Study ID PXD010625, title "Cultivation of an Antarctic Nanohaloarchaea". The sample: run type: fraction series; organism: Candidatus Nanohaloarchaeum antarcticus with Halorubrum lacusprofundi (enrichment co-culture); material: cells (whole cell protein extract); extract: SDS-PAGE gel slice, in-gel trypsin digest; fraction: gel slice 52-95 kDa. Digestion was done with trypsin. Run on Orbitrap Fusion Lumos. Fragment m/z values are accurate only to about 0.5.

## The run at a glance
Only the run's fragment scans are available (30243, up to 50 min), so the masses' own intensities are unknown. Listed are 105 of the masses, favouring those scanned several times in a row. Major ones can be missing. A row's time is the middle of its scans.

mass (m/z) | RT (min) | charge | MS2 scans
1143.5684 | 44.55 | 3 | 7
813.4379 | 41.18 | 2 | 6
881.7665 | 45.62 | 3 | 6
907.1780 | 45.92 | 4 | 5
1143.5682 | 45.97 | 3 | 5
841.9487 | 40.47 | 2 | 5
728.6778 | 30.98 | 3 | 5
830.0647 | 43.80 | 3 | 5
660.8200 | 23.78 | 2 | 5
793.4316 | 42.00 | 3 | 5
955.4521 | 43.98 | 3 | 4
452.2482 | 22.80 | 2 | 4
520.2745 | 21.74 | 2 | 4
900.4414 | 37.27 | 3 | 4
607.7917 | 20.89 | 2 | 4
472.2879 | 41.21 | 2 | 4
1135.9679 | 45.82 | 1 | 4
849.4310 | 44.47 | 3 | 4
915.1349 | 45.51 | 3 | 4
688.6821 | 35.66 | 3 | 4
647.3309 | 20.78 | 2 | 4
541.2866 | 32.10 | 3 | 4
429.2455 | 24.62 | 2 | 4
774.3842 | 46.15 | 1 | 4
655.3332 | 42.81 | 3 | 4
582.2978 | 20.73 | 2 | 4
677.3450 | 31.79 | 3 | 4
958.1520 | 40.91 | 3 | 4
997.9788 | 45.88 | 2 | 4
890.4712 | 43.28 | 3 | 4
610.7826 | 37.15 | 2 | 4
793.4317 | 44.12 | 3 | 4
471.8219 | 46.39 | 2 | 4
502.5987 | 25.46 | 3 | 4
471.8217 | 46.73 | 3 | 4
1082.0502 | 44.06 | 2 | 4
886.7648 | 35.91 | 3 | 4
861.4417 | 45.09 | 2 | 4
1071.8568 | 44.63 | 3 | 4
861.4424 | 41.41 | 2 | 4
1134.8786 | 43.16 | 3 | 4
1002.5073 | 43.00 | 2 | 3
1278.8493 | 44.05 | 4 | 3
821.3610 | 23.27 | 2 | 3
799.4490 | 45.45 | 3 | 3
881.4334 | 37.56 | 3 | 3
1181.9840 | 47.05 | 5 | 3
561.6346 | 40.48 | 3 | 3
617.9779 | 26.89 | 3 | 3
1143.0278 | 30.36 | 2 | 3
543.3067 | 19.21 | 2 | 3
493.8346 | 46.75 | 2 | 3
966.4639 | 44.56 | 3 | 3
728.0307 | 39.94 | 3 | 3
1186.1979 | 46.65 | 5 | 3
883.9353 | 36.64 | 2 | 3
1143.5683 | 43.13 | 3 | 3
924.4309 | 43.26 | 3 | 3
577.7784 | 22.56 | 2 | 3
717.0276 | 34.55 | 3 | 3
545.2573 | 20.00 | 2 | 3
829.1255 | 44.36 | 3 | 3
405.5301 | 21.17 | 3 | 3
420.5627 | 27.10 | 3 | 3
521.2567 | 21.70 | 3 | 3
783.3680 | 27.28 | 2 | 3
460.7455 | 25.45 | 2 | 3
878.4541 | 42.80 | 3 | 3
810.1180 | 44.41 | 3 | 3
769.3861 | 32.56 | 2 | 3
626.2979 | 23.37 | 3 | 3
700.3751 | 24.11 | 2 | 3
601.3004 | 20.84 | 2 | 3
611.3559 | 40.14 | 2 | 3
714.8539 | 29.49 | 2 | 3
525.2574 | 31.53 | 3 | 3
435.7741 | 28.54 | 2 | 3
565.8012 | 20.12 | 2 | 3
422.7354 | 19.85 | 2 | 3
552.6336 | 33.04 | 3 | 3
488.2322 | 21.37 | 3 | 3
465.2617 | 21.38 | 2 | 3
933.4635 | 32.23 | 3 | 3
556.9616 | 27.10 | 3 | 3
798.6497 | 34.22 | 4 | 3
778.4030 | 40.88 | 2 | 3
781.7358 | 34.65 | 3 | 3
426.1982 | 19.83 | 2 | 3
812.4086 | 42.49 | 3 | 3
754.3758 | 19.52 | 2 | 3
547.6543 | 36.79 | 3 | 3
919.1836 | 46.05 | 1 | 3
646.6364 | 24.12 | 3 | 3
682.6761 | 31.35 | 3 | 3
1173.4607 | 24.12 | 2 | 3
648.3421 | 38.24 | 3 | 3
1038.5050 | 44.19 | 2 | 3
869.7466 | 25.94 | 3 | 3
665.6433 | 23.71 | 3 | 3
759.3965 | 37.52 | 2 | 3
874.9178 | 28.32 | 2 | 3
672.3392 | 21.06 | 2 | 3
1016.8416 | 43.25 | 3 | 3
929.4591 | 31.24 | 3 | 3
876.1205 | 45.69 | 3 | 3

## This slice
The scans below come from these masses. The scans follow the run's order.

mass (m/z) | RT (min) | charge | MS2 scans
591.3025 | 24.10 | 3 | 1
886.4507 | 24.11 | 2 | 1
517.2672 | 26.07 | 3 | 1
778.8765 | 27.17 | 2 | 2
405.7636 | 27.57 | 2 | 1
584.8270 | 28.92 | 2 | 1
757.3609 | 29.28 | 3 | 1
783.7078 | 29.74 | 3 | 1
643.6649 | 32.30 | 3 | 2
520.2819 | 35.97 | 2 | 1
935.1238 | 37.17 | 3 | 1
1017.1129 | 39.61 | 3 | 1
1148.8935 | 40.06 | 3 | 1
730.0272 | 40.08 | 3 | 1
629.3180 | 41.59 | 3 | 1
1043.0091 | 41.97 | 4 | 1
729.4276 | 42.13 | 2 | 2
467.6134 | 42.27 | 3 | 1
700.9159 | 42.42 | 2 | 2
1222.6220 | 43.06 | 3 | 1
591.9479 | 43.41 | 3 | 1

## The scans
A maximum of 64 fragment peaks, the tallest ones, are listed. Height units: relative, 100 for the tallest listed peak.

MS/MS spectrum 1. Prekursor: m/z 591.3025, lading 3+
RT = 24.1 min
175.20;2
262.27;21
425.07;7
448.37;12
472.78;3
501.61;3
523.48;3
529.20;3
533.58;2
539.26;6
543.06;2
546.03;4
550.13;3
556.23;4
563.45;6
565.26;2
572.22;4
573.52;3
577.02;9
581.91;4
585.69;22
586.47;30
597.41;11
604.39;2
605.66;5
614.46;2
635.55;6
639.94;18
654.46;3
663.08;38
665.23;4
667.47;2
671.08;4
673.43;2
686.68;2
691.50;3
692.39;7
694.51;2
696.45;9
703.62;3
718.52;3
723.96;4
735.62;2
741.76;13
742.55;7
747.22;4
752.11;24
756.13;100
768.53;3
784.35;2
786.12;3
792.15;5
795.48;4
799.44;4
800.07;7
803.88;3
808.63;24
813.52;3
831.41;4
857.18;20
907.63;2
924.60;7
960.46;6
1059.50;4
Rank 1: RIPTEVVEREDGESR (firm, 99%)
Peak assignments: y1 = 175.20 | y2 = 262.27 | y4 = 448.37 | y5 = 563.45 | parent-H2O^3 = 585.69 | b5 = 597.41 | b11^2 = 663.08 | b12^2 = 691.50 | y6 = 692.39 | b6 = 696.45 | y12^2 = 703.62 | y13^2 = 752.11 | b13^2 = 756.13 | b7 = 795.48 | y14^2 = 808.63 | b8 = 924.60

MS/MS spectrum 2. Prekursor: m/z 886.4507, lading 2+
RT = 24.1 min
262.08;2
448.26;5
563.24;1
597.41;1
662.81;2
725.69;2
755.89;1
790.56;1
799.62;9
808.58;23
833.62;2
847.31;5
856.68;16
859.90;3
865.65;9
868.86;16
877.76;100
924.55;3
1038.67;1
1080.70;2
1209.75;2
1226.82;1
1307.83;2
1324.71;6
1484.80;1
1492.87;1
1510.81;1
The same neutral mass as scan 1, in a different charge state and at about the same time. Recurring here: scan 1's b5, b8, b11^2, y4, y5 and y14^2.
Rank 1: RIPTEVVEREDGESR (firm, 99%)
Peak assignments: y4 = 448.26 | y5 = 563.24 | b5 = 597.41 | b11^2 = 662.81 | b14^2 or y14-H2O^2 = 799.62 | y14^2 = 808.58 | parent-H2O^2 = 877.76 | b8 = 924.55 | b9 = 1080.70 | b10 = 1209.75 | b11 = 1324.71 | b13-H2O = 1492.87 | b13 = 1510.81

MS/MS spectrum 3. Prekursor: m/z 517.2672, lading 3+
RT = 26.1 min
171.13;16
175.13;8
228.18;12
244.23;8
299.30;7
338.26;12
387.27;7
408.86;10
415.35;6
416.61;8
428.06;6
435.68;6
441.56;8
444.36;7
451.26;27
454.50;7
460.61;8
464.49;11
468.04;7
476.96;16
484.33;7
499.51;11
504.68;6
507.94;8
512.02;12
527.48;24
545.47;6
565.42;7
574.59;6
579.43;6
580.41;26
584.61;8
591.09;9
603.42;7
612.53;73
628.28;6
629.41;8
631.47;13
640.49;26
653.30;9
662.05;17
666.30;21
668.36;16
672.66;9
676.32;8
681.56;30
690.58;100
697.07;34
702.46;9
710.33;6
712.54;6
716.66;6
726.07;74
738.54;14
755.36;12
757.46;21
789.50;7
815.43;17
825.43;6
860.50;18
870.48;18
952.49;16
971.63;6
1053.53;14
Rank 1: VAGVGLTHFGSHPDR (firm, 99%)
Peak assignments: b2 = 171.13 | y1 = 175.13 | b3 = 228.18 | y3 = 387.27 | y8^2 = 476.96 | y9^2 = 527.48 | b7-H2O = 580.41 | y11-H2O^2 = 603.42 | y11^2 = 612.53 | y12^2 = 662.05 | y6 = 668.36 | y13-H2O^2 = 681.56 | y13^2 = 690.58 | y14^2 = 726.07 | y7 = 815.43 | y8 = 952.49 | y9 = 1053.53

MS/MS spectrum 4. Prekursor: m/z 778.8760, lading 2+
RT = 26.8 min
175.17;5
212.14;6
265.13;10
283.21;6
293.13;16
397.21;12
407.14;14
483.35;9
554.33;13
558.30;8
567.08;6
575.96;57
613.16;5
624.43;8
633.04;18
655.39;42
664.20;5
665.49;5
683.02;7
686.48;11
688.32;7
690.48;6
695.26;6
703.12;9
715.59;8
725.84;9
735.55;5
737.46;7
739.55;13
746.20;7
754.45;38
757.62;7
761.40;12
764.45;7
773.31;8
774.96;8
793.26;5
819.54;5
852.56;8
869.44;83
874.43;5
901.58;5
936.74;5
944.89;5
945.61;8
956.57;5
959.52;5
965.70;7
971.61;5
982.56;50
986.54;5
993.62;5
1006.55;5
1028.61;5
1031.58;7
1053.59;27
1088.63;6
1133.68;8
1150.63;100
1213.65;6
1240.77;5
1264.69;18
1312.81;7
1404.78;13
Rank 1: YENPALDVTAGNHR (firm, 99%)
Peak assignments: y1 = 175.17 | a2 = 265.13 | b2 = 293.13 | b3 = 407.14 | y4 = 483.35 | y5 = 554.33 | b5-NH3 = 558.30 | y11^2 = 575.96 | y12^2 = 633.04 | y6 = 655.39 | b6 = 688.32 | y7-NH3 = 737.46 | y7 = 754.45 | y8 = 869.44 | a8 = 874.43 | y9 = 982.56 | b9-NH3 = 986.54 | y10 = 1053.59 | y11-NH3 = 1133.68 | y11 = 1150.63 | y12 = 1264.69

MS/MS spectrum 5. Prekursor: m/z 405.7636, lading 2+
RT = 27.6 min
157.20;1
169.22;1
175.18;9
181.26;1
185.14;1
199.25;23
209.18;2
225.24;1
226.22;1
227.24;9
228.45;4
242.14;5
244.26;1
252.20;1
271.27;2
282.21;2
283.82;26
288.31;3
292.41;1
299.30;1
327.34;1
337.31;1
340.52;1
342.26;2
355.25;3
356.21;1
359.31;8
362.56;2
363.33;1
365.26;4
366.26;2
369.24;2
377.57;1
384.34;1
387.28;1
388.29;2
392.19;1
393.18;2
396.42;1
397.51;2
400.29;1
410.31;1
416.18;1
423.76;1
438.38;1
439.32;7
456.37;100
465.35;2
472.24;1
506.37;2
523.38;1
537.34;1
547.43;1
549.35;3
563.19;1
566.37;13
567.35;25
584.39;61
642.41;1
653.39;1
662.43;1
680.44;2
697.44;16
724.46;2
Rank 1: LLQPAIR (firm, 99%)
Peak assignments: y1 = 175.18 | a2 = 199.25 | b2-H2O = 209.18 | b2 = 227.24 | y2-NH3 = 271.27 | y2 = 288.31 | b3 = 355.25 | y3 = 359.31 | y4-NH3 = 439.32 | y4 = 456.37 | y5-H2O = 566.37 | y5-NH3 = 567.35 | y5 = 584.39 | y6-NH3 = 680.44 | y6 = 697.44

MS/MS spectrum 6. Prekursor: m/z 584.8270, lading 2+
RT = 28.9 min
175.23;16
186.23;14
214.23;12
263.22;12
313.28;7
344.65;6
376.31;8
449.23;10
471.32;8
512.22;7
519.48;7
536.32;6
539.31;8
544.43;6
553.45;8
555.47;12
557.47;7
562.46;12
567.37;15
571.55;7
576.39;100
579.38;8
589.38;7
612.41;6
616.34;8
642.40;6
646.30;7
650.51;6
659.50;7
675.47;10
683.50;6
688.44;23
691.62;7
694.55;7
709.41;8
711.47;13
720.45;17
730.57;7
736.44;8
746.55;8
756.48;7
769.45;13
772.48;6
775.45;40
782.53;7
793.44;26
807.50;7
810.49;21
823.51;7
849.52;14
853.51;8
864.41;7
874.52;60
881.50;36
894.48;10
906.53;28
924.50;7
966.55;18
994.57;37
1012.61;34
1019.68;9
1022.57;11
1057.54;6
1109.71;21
Rank 1: RYEYVVALR (firm, 99%)
Peak assignments: y1 = 175.23 | b3 = 449.23 | y5 = 557.47 | b4 = 612.41 | b5 = 711.47 | y6 = 720.45 | a6 = 782.53 | b6-NH3 = 793.44 | b6 = 810.49 | y7 = 849.52 | a7 = 853.51 | b7-NH3 = 864.41 | b7 = 881.50 | a8 = 966.55 | b8 = 994.57 | y8 = 1012.61

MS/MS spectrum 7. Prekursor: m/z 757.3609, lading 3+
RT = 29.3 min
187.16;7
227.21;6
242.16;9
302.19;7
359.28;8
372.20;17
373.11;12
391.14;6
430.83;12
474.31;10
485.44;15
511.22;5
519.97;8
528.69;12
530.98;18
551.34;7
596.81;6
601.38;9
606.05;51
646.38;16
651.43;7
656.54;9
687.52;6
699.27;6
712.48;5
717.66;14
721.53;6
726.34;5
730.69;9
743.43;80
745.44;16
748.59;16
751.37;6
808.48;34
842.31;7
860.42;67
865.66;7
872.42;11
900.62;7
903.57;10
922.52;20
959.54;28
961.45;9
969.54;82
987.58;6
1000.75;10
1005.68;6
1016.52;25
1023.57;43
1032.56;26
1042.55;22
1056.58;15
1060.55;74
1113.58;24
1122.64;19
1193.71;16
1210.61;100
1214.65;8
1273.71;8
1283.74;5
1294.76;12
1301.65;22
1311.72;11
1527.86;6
Rank 1: GRDGPYVDVTPGSPEPGDDALR (firm, 99%)
Peak assignments: b5^2 = 242.16 | y3 = 359.28 | y7^2 = 372.20 | b8^2 = 430.83 | y4 = 474.31 | y9^2 = 485.44 | b10^2 = 530.98 | y12-H2O^2 = 596.81 | y12^2 = 606.05 | y6 or b6 = 646.38 | b13^2 = 651.43 | y13^2 = 656.54 | y7-NH3 = 726.34 | y7 = 743.43 | b7 = 745.44 | parent-H2O^3 = 751.37 | b8 = 860.42 | y8 = 872.42 | b9 = 959.54 | y9 = 969.54 | a10 = 1032.56 | b10-H2O = 1042.55 | y10 = 1056.58 | b10 = 1060.55 | y11 = 1113.58 | y12 = 1210.61 | b12 = 1214.65 | b13-H2O = 1283.74 | b13 = 1301.65 | y13 = 1311.72 | b15 = 1527.86

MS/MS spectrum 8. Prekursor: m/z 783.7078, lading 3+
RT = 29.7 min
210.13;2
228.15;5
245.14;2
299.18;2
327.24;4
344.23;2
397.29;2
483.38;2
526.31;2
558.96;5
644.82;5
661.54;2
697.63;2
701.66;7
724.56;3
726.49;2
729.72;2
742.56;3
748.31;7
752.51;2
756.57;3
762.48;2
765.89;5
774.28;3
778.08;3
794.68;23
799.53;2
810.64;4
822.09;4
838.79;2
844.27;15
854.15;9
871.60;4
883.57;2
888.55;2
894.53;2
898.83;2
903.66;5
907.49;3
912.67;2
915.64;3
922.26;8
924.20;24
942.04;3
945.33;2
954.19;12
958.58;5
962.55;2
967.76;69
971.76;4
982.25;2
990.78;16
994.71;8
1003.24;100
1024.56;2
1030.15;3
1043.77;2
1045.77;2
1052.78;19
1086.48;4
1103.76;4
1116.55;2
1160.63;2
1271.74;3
Rank 1: GSTVASC(+57.02)VGEIGDRDALSQAAER (firm, 99%)
Peak assignments: b3-H2O = 228.15 | b4-H2O = 327.24 | y10^2 = 558.96 | y12^2 = 644.82 | b8 = 762.48 | y14^2 = 765.89 | y7 = 774.28 | y15^2 = 794.68 | y16^2 = 844.27 | y17^2 = 924.20 | y18^2 = 967.76 | y19^2 = 1003.24 | y20^2 = 1052.78

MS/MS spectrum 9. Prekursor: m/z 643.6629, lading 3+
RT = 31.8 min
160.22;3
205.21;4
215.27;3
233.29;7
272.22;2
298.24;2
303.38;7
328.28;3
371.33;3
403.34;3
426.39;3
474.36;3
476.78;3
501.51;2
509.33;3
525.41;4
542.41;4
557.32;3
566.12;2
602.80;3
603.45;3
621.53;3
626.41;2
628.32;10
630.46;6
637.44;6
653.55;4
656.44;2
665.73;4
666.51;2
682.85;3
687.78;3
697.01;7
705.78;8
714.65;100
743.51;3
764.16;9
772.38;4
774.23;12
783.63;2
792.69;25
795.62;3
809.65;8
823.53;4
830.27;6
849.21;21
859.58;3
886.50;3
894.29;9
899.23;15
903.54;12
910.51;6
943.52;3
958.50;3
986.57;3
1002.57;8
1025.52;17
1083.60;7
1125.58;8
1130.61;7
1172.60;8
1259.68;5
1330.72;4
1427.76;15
Rank 1: MTIGVPAEQVEQEVDKR (firm, 99%)
Peak assignments: a2 = 205.21 | b2 = 233.29 | y2 = 303.38 | b3-H2O = 328.28 | b4 = 403.34 | a5 = 474.36 | y5-H2O = 628.32 | y10^2 = 630.46 | y12^2 = 714.65 | y13^2 = 764.16 | y14^2 = 792.69 | y15^2 = 849.21 | y7-NH3 = 886.50 | y16^2 = 899.23 | y7 = 903.54 | b9-NH3 = 910.51 | y8 = 1002.57 | y9 = 1130.61 | y10 = 1259.68 | y11 = 1330.72 | y12 = 1427.76

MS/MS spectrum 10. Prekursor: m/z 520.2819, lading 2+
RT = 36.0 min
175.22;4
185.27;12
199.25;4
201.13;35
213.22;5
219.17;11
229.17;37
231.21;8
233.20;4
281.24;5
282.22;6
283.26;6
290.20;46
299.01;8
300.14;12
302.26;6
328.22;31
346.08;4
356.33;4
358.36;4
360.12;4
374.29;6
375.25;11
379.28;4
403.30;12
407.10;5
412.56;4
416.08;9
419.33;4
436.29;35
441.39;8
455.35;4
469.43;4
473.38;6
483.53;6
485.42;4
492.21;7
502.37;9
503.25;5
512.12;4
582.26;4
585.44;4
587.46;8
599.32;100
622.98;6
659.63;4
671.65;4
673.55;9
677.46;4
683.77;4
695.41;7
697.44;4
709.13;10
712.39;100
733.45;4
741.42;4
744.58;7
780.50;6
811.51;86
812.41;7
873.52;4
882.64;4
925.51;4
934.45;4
Rank 1: DIVLYGFGR (firm, 99%)
Peak assignments: y1 = 175.22 | a2 = 201.13 | b2 = 229.17 | y5^2 or a3 = 300.14 | b3 = 328.22 | y3 = 379.28 | y4-NH3 = 419.33 | y4 = 436.29 | b4 = 441.39 | y5 = 599.32 | y6-NH3 = 695.41 | y6 = 712.39 | a7 = 780.50 | y7 = 811.51 | y7 isotope = 812.41

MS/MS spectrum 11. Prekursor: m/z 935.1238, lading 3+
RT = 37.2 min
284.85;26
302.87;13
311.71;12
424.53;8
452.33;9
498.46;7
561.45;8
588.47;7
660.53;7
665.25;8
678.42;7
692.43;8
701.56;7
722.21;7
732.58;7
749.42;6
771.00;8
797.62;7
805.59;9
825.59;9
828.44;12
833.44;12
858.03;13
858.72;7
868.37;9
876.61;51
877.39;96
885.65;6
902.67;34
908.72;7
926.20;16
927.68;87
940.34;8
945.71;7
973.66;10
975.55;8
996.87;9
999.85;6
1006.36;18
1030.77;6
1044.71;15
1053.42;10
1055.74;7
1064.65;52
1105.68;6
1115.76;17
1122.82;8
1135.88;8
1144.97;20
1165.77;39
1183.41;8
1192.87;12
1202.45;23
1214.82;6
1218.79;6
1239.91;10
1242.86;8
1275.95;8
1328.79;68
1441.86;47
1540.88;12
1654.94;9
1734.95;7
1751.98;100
Rank 1: ATEVNYDC(+57.02)VPNVIYTHPELAWVGR (firm, 99%)
Peak assignments: b5-NH3 = 498.46 | y5 = 588.47 | b6-H2O = 660.53 | y11^2 or y17-H2O^3 = 665.25 | b6 = 678.42 | y6 = 701.56 | y13^2 = 771.00 | y14^2 = 828.44 | y15^2 = 876.61 | y16^2 = 926.20 | y8 = 927.68 | y17^2 = 1006.36 | y9 = 1064.65 | y19^2 = 1144.97 | y10 = 1165.77 | y20^2 = 1202.45 | y21-H2O^2 = 1242.86 | y11 = 1328.79 | y12 = 1441.86 | y13 = 1540.88 | y14 = 1654.94 | y15-NH3 = 1734.95 | y15 = 1751.98

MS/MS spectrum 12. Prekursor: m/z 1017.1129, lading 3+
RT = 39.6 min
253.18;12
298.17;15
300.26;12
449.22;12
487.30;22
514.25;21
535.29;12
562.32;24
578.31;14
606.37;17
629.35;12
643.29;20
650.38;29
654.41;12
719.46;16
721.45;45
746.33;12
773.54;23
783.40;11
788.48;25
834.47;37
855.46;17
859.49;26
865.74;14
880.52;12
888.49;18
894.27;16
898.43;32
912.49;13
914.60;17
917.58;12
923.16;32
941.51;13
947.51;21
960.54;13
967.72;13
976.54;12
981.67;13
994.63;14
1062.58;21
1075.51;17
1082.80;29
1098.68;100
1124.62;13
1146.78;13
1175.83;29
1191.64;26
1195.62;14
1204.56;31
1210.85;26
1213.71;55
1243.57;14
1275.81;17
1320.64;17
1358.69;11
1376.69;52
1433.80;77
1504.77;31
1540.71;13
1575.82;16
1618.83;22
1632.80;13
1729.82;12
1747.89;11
Rank 1: IDAFDPEATDEPDGPTGEEDLLAYYAHP isolated at M+1 (firm, 99%)
Peak assignments: y2 = 253.18 | b3 = 300.26 | y4 = 487.30 | b5 = 562.32 | y5 = 650.38 | y6 = 721.45 | b7 or y14^2 = 788.48 | y7 = 834.47 | b8 = 859.49 | y17^2 = 923.16 | y8 = 947.51 | b9 = 960.54 | y9 = 1062.58 | b10 = 1075.51 | y10 = 1191.64 | y22^2 = 1195.62 | b11 = 1204.56 | y11 = 1320.64 | y14 = 1575.82 | y15 = 1632.80 | y16-H2O = 1729.82 | y16 = 1747.89

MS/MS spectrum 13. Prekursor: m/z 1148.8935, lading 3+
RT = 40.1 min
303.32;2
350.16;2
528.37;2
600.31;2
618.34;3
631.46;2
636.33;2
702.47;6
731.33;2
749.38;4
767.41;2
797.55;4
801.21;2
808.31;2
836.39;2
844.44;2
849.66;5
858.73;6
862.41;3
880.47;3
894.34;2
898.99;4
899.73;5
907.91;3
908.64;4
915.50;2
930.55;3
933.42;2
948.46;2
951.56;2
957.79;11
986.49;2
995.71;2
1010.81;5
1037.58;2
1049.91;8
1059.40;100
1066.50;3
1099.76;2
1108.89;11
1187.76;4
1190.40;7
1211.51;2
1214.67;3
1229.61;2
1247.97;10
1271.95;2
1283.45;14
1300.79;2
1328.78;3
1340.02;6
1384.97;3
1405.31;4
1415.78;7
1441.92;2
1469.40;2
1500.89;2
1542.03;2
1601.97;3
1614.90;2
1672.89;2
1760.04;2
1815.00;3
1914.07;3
Rank 1: TTC(+57.02)GSEMLADYVPPYSATVVDRLTDAGATVVGK (firm, 99%)
Peak assignments: y3 = 303.32 | b6-H2O = 618.34 | y7 = 631.46 | b6 = 636.33 | y8 = 702.47 | b7-H2O = 749.38 | b7 = 767.41 | b8-H2O = 862.41 | b8 = 880.47 | b9-H2O = 933.42 | y20^2 = 1010.81 | y21^2 = 1059.40 | b10 = 1066.50 | y22^2 = 1108.89 | y12 = 1187.76 | y23^2 = 1190.40 | b11 = 1229.61 | y24^2 = 1247.97 | y25^2 = 1283.45 | b12 = 1328.78 | y26^2 = 1340.02 | y27^2 = 1405.31 | y15 = 1500.89 | y16 = 1601.97 | y18 = 1760.04

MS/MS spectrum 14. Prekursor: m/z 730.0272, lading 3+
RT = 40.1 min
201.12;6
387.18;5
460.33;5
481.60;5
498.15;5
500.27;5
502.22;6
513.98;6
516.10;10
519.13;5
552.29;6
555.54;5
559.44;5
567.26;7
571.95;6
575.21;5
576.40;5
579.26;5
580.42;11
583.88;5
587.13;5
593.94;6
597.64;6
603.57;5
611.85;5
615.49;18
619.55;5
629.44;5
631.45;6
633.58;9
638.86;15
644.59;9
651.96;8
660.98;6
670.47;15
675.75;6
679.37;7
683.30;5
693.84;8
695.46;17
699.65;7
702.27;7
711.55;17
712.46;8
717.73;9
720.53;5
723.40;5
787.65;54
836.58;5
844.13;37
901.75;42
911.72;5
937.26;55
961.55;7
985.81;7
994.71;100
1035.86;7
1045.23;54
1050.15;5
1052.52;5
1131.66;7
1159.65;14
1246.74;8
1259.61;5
Rank 1: none found

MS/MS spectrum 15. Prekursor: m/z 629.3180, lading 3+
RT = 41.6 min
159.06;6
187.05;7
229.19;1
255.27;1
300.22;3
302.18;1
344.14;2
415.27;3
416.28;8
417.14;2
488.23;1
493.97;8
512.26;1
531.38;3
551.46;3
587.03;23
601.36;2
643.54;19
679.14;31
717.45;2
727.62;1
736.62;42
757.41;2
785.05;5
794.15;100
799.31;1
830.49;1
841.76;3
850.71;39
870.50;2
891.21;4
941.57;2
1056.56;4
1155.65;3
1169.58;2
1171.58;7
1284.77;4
Rank 1: DALDDAIADRLWDLAGR (firm, 99%)
Peak assignments: b2 = 187.05 | b3 = 300.22 | b4 = 415.27 | y4 = 416.28 | y4 isotope = 417.14 | y8^2 = 493.97 | y5 = 531.38 | y9^2 = 551.46 | y10^2 = 587.03 | b6 = 601.36 | y11^2 = 643.54 | y12^2 = 679.14 | y6 = 717.45 | y13^2 = 736.62 | y14-H2O^2 = 785.05 | y14^2 = 794.15 | y7 = 830.49 | y15^2 = 850.71 | b10 = 1056.56 | y10-NH3 = 1155.65 | b11 = 1169.58

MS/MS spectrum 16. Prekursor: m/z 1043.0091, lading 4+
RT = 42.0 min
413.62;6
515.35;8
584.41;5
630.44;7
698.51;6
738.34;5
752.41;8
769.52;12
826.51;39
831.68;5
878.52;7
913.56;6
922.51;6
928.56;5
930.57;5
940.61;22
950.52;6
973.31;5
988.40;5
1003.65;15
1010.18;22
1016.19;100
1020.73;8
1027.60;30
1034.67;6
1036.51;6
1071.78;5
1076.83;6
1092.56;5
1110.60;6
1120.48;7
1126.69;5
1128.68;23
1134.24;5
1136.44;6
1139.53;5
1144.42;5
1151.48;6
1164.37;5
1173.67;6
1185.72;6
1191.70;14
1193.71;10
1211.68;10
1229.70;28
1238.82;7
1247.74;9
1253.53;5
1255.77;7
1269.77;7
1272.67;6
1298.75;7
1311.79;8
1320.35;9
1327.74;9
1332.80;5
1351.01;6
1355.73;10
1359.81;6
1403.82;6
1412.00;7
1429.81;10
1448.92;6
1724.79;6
Rank 1: IDLAGNNAPIMEDIGSSLAEHNDDFVTVTTSNPVDLLNR isolated at M+1 (good, 85%)
Peak assignments: y4 = 515.35 | b6 = 584.41 | y5 = 630.44 | b7 = 698.51 | b8-NH3 = 752.41 | b8 = 769.52 | y7 = 826.51 | y8-H2O = 922.51 | y8 = 940.61 | y9 = 1027.60 | b11-H2O = 1092.56 | y10 = 1128.68 | y11-H2O or a12 = 1211.68 | y11 = 1229.70 | b25^2 = 1320.35 | y13 = 1429.81

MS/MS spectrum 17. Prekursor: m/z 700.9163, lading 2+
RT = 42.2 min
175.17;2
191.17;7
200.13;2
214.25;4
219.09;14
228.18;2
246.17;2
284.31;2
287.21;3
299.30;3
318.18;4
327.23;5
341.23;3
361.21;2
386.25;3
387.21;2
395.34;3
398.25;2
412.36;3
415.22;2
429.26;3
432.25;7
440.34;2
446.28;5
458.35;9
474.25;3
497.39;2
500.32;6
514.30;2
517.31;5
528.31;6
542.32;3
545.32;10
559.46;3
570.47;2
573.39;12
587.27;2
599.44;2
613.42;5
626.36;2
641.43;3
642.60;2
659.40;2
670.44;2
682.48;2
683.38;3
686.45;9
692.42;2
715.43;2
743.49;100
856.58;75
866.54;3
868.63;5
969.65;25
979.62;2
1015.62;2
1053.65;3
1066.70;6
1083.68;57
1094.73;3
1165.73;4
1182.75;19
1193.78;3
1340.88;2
Rank 1: AFVNLLGIDLVAR (firm, 99%)
Peak assignments: y1 = 175.17 | a2 = 191.17 | b2 = 219.09 | y2-H2O = 228.18 | y2 = 246.17 | b3 = 318.18 | y3-H2O = 327.23 | b4-NH3 = 415.22 | b4 = 432.25 | y4-H2O = 440.34 | y4 = 458.35 | a5 = 517.31 | b5-NH3 = 528.31 | y10^2 = 542.32 | b5 = 545.32 | y5 = 573.39 | b6-NH3 = 641.43 | b6-NH3 isotope = 642.60 | y6 = 686.45 | b7 = 715.43 | y7 = 743.49 | y8 = 856.58 | y9 = 969.65 | y10-NH3 = 1066.70 | y10 = 1083.68 | y11-NH3 = 1165.73 | y11 = 1182.75

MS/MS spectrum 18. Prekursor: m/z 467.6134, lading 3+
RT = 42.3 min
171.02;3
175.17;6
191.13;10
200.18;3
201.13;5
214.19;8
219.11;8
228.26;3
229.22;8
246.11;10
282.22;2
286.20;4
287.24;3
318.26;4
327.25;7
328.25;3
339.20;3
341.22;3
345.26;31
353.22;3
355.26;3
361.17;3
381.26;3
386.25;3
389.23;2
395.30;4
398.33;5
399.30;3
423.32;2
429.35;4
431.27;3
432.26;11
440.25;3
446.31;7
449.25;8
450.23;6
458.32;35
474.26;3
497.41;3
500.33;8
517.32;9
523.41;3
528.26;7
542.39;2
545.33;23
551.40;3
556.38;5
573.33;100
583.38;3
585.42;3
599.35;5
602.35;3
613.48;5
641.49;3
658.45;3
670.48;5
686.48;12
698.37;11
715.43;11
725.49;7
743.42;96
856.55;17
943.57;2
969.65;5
Same neutral mass as scan 17, at another charge and at about the same time. Shared peaks include that scan's y2, y4, y5, y6, y7, y8, y9 and y10^2.
Rank 1: AFVNLLGIDLVAR (firm, 99%)
Peak assignments: y1 = 175.17 | a2 = 191.13 | b2-H2O = 201.13 | b2 = 219.11 | y2 = 246.11 | b3 = 318.26 | y3-H2O = 327.25 | y3 = 345.26 | b4 = 432.26 | y4 = 458.32 | a5 = 517.32 | b5-NH3 = 528.26 | y10^2 = 542.39 | b5 = 545.33 | y5 = 573.33 | b6 = 658.45 | y6 = 686.48 | b7-NH3 = 698.37 | b7 = 715.43 | y7-H2O = 725.49 | y7 = 743.42 | y8 = 856.55 | b9 = 943.57 | y9 = 969.65

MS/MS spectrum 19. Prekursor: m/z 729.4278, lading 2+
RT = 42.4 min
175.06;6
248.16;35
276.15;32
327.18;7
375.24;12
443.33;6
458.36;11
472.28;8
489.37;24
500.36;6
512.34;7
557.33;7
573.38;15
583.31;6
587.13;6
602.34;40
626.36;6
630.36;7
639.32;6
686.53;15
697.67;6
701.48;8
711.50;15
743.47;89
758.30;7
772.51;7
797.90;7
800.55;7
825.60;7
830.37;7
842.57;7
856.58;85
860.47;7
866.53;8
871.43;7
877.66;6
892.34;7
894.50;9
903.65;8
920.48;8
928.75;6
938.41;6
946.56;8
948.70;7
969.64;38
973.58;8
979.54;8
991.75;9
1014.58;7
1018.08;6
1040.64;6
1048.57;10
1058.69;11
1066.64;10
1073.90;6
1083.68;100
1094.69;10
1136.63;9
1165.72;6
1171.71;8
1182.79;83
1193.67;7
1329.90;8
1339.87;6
Relative to scan 18, the neutral mass is about 57.02 Da heavier. Shared peaks include that scan's y1, y4, y5, y6, y7, y8 and y9. Moved by the same mass: scan 18's b2 to 276.15, b3 to 375.24, b4 to 489.37, b5 to 602.34, b7 to 772.51.
Rank 1: (+57.02)-AFVNLLGIDLVAR (good, 85%)
Peak assignments: y1 = 175.06 | a2 = 248.16 | b2 = 276.15 | y3-H2O = 327.18 | b3 = 375.24 | y4 = 458.36 | b4-NH3 = 472.28 | b4 = 489.37 | y5 = 573.38 | b5 = 602.34 | y6 = 686.53 | y7 = 743.47 | b7 = 772.51 | y8 = 856.58 | y9 = 969.64 | y10-NH3 = 1066.64 | y10 = 1083.68 | y11-NH3 = 1165.72 | y11 = 1182.79 | y12 = 1329.90

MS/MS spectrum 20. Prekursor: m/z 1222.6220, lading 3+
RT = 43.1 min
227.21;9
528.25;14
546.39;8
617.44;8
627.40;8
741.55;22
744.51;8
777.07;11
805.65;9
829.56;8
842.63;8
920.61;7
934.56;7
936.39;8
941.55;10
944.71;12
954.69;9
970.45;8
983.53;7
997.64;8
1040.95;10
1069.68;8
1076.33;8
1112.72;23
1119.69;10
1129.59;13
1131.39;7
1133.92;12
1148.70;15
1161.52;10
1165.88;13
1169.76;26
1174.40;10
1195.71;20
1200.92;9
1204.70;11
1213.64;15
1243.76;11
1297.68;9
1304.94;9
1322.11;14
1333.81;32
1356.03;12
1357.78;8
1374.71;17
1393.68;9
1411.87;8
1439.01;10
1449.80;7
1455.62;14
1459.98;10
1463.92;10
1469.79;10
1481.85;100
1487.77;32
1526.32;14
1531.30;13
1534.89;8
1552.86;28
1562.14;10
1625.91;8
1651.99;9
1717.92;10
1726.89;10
Rank 1: VNGLAVMGEDSGIMLPVMAEVAPSQGPGEVIATGQLK (good, 90%)
Peak assignments: y5 = 546.39 | y6 = 617.44 | y15^2 = 741.55 | b15^2 = 744.51 | y16^2 = 777.07 | y8 = 829.56 | b17^2 = 842.63 | b19-H2O^2 = 934.56 | y9-NH3 = 941.55 | y10-H2O = 997.64 | y11 = 1112.72 | y12 = 1169.76 | b13 = 1243.76 | y13 = 1297.68 | b14 = 1374.71 | b30-H2O^2 = 1459.98 | y15-H2O = 1463.92 | b15-H2O = 1469.79 | y15 = 1481.85 | b15 = 1487.77 | y16-H2O = 1534.89 | y16 = 1552.86 | y17 = 1651.99 | y35-H2O^2 = 1717.92 | y35^2 = 1726.89

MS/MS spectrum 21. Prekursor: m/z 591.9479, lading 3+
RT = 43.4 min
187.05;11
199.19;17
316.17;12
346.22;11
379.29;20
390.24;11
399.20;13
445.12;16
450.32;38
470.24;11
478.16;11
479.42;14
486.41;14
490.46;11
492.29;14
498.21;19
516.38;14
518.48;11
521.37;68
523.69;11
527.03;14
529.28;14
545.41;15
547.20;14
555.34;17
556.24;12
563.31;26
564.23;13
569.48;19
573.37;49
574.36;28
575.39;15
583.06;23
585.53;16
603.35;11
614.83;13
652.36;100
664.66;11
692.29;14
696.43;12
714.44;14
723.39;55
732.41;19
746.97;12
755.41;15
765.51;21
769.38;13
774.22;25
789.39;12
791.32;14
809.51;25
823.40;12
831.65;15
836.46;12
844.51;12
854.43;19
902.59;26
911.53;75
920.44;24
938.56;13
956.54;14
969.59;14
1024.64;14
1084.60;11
Rank 1: ADETVSFIGMAMAAGFR (firm, 99%)
Peak assignments: b2 = 187.05 | b3 = 316.17 | y3 = 379.29 | b4-H2O = 399.20 | y4 = 450.32 | y5 = 521.37 | b6 = 603.35 | y6 = 652.36 | y7 = 723.39 | b7-H2O = 732.41 | y8 = 854.43 | y9 = 911.53 | b9 = 920.44 | y10 = 1024.64

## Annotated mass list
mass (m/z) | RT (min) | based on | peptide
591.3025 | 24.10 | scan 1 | RIPTEVVEREDGESR
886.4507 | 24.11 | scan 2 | RIPTEVVEREDGESR
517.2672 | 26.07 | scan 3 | VAGVGLTHFGSHPDR
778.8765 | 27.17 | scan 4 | YENPALDVTAGNHR
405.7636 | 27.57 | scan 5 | LLQPAIR
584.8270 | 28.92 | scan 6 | RYEYVVALR
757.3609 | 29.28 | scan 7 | GRDGPYVDVTPGSPEPGDDALR
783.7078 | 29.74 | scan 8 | GSTVASC(+57.02)VGEIGDRDALSQAAER
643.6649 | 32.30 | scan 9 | MTIGVPAEQVEQEVDKR
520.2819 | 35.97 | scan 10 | DIVLYGFGR
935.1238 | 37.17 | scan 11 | ATEVNYDC(+57.02)VPNVIYTHPELAWVGR
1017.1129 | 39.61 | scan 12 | IDAFDPEATDEPDGPTGEEDLLAYYAHP isolated at M+1
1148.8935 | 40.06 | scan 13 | TTC(+57.02)GSEMLADYVPPYSATVVDRLTDAGATVVGK
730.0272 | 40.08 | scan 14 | unlabelled
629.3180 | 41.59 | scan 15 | DALDDAIADRLWDLAGR
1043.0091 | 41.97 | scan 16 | IDLAGNNAPIMEDIGSSLAEHNDDFVTVTTSNPVDLLNR isolated at M+1
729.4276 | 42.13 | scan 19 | (+57.02)-AFVNLLGIDLVAR
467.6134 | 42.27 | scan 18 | AFVNLLGIDLVAR
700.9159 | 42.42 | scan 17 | AFVNLLGIDLVAR
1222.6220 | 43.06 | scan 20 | VNGLAVMGEDSGIMLPVMAEVAPSQGPGEVIATGQLK
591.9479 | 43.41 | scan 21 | ADETVSFIGMAMAAGFR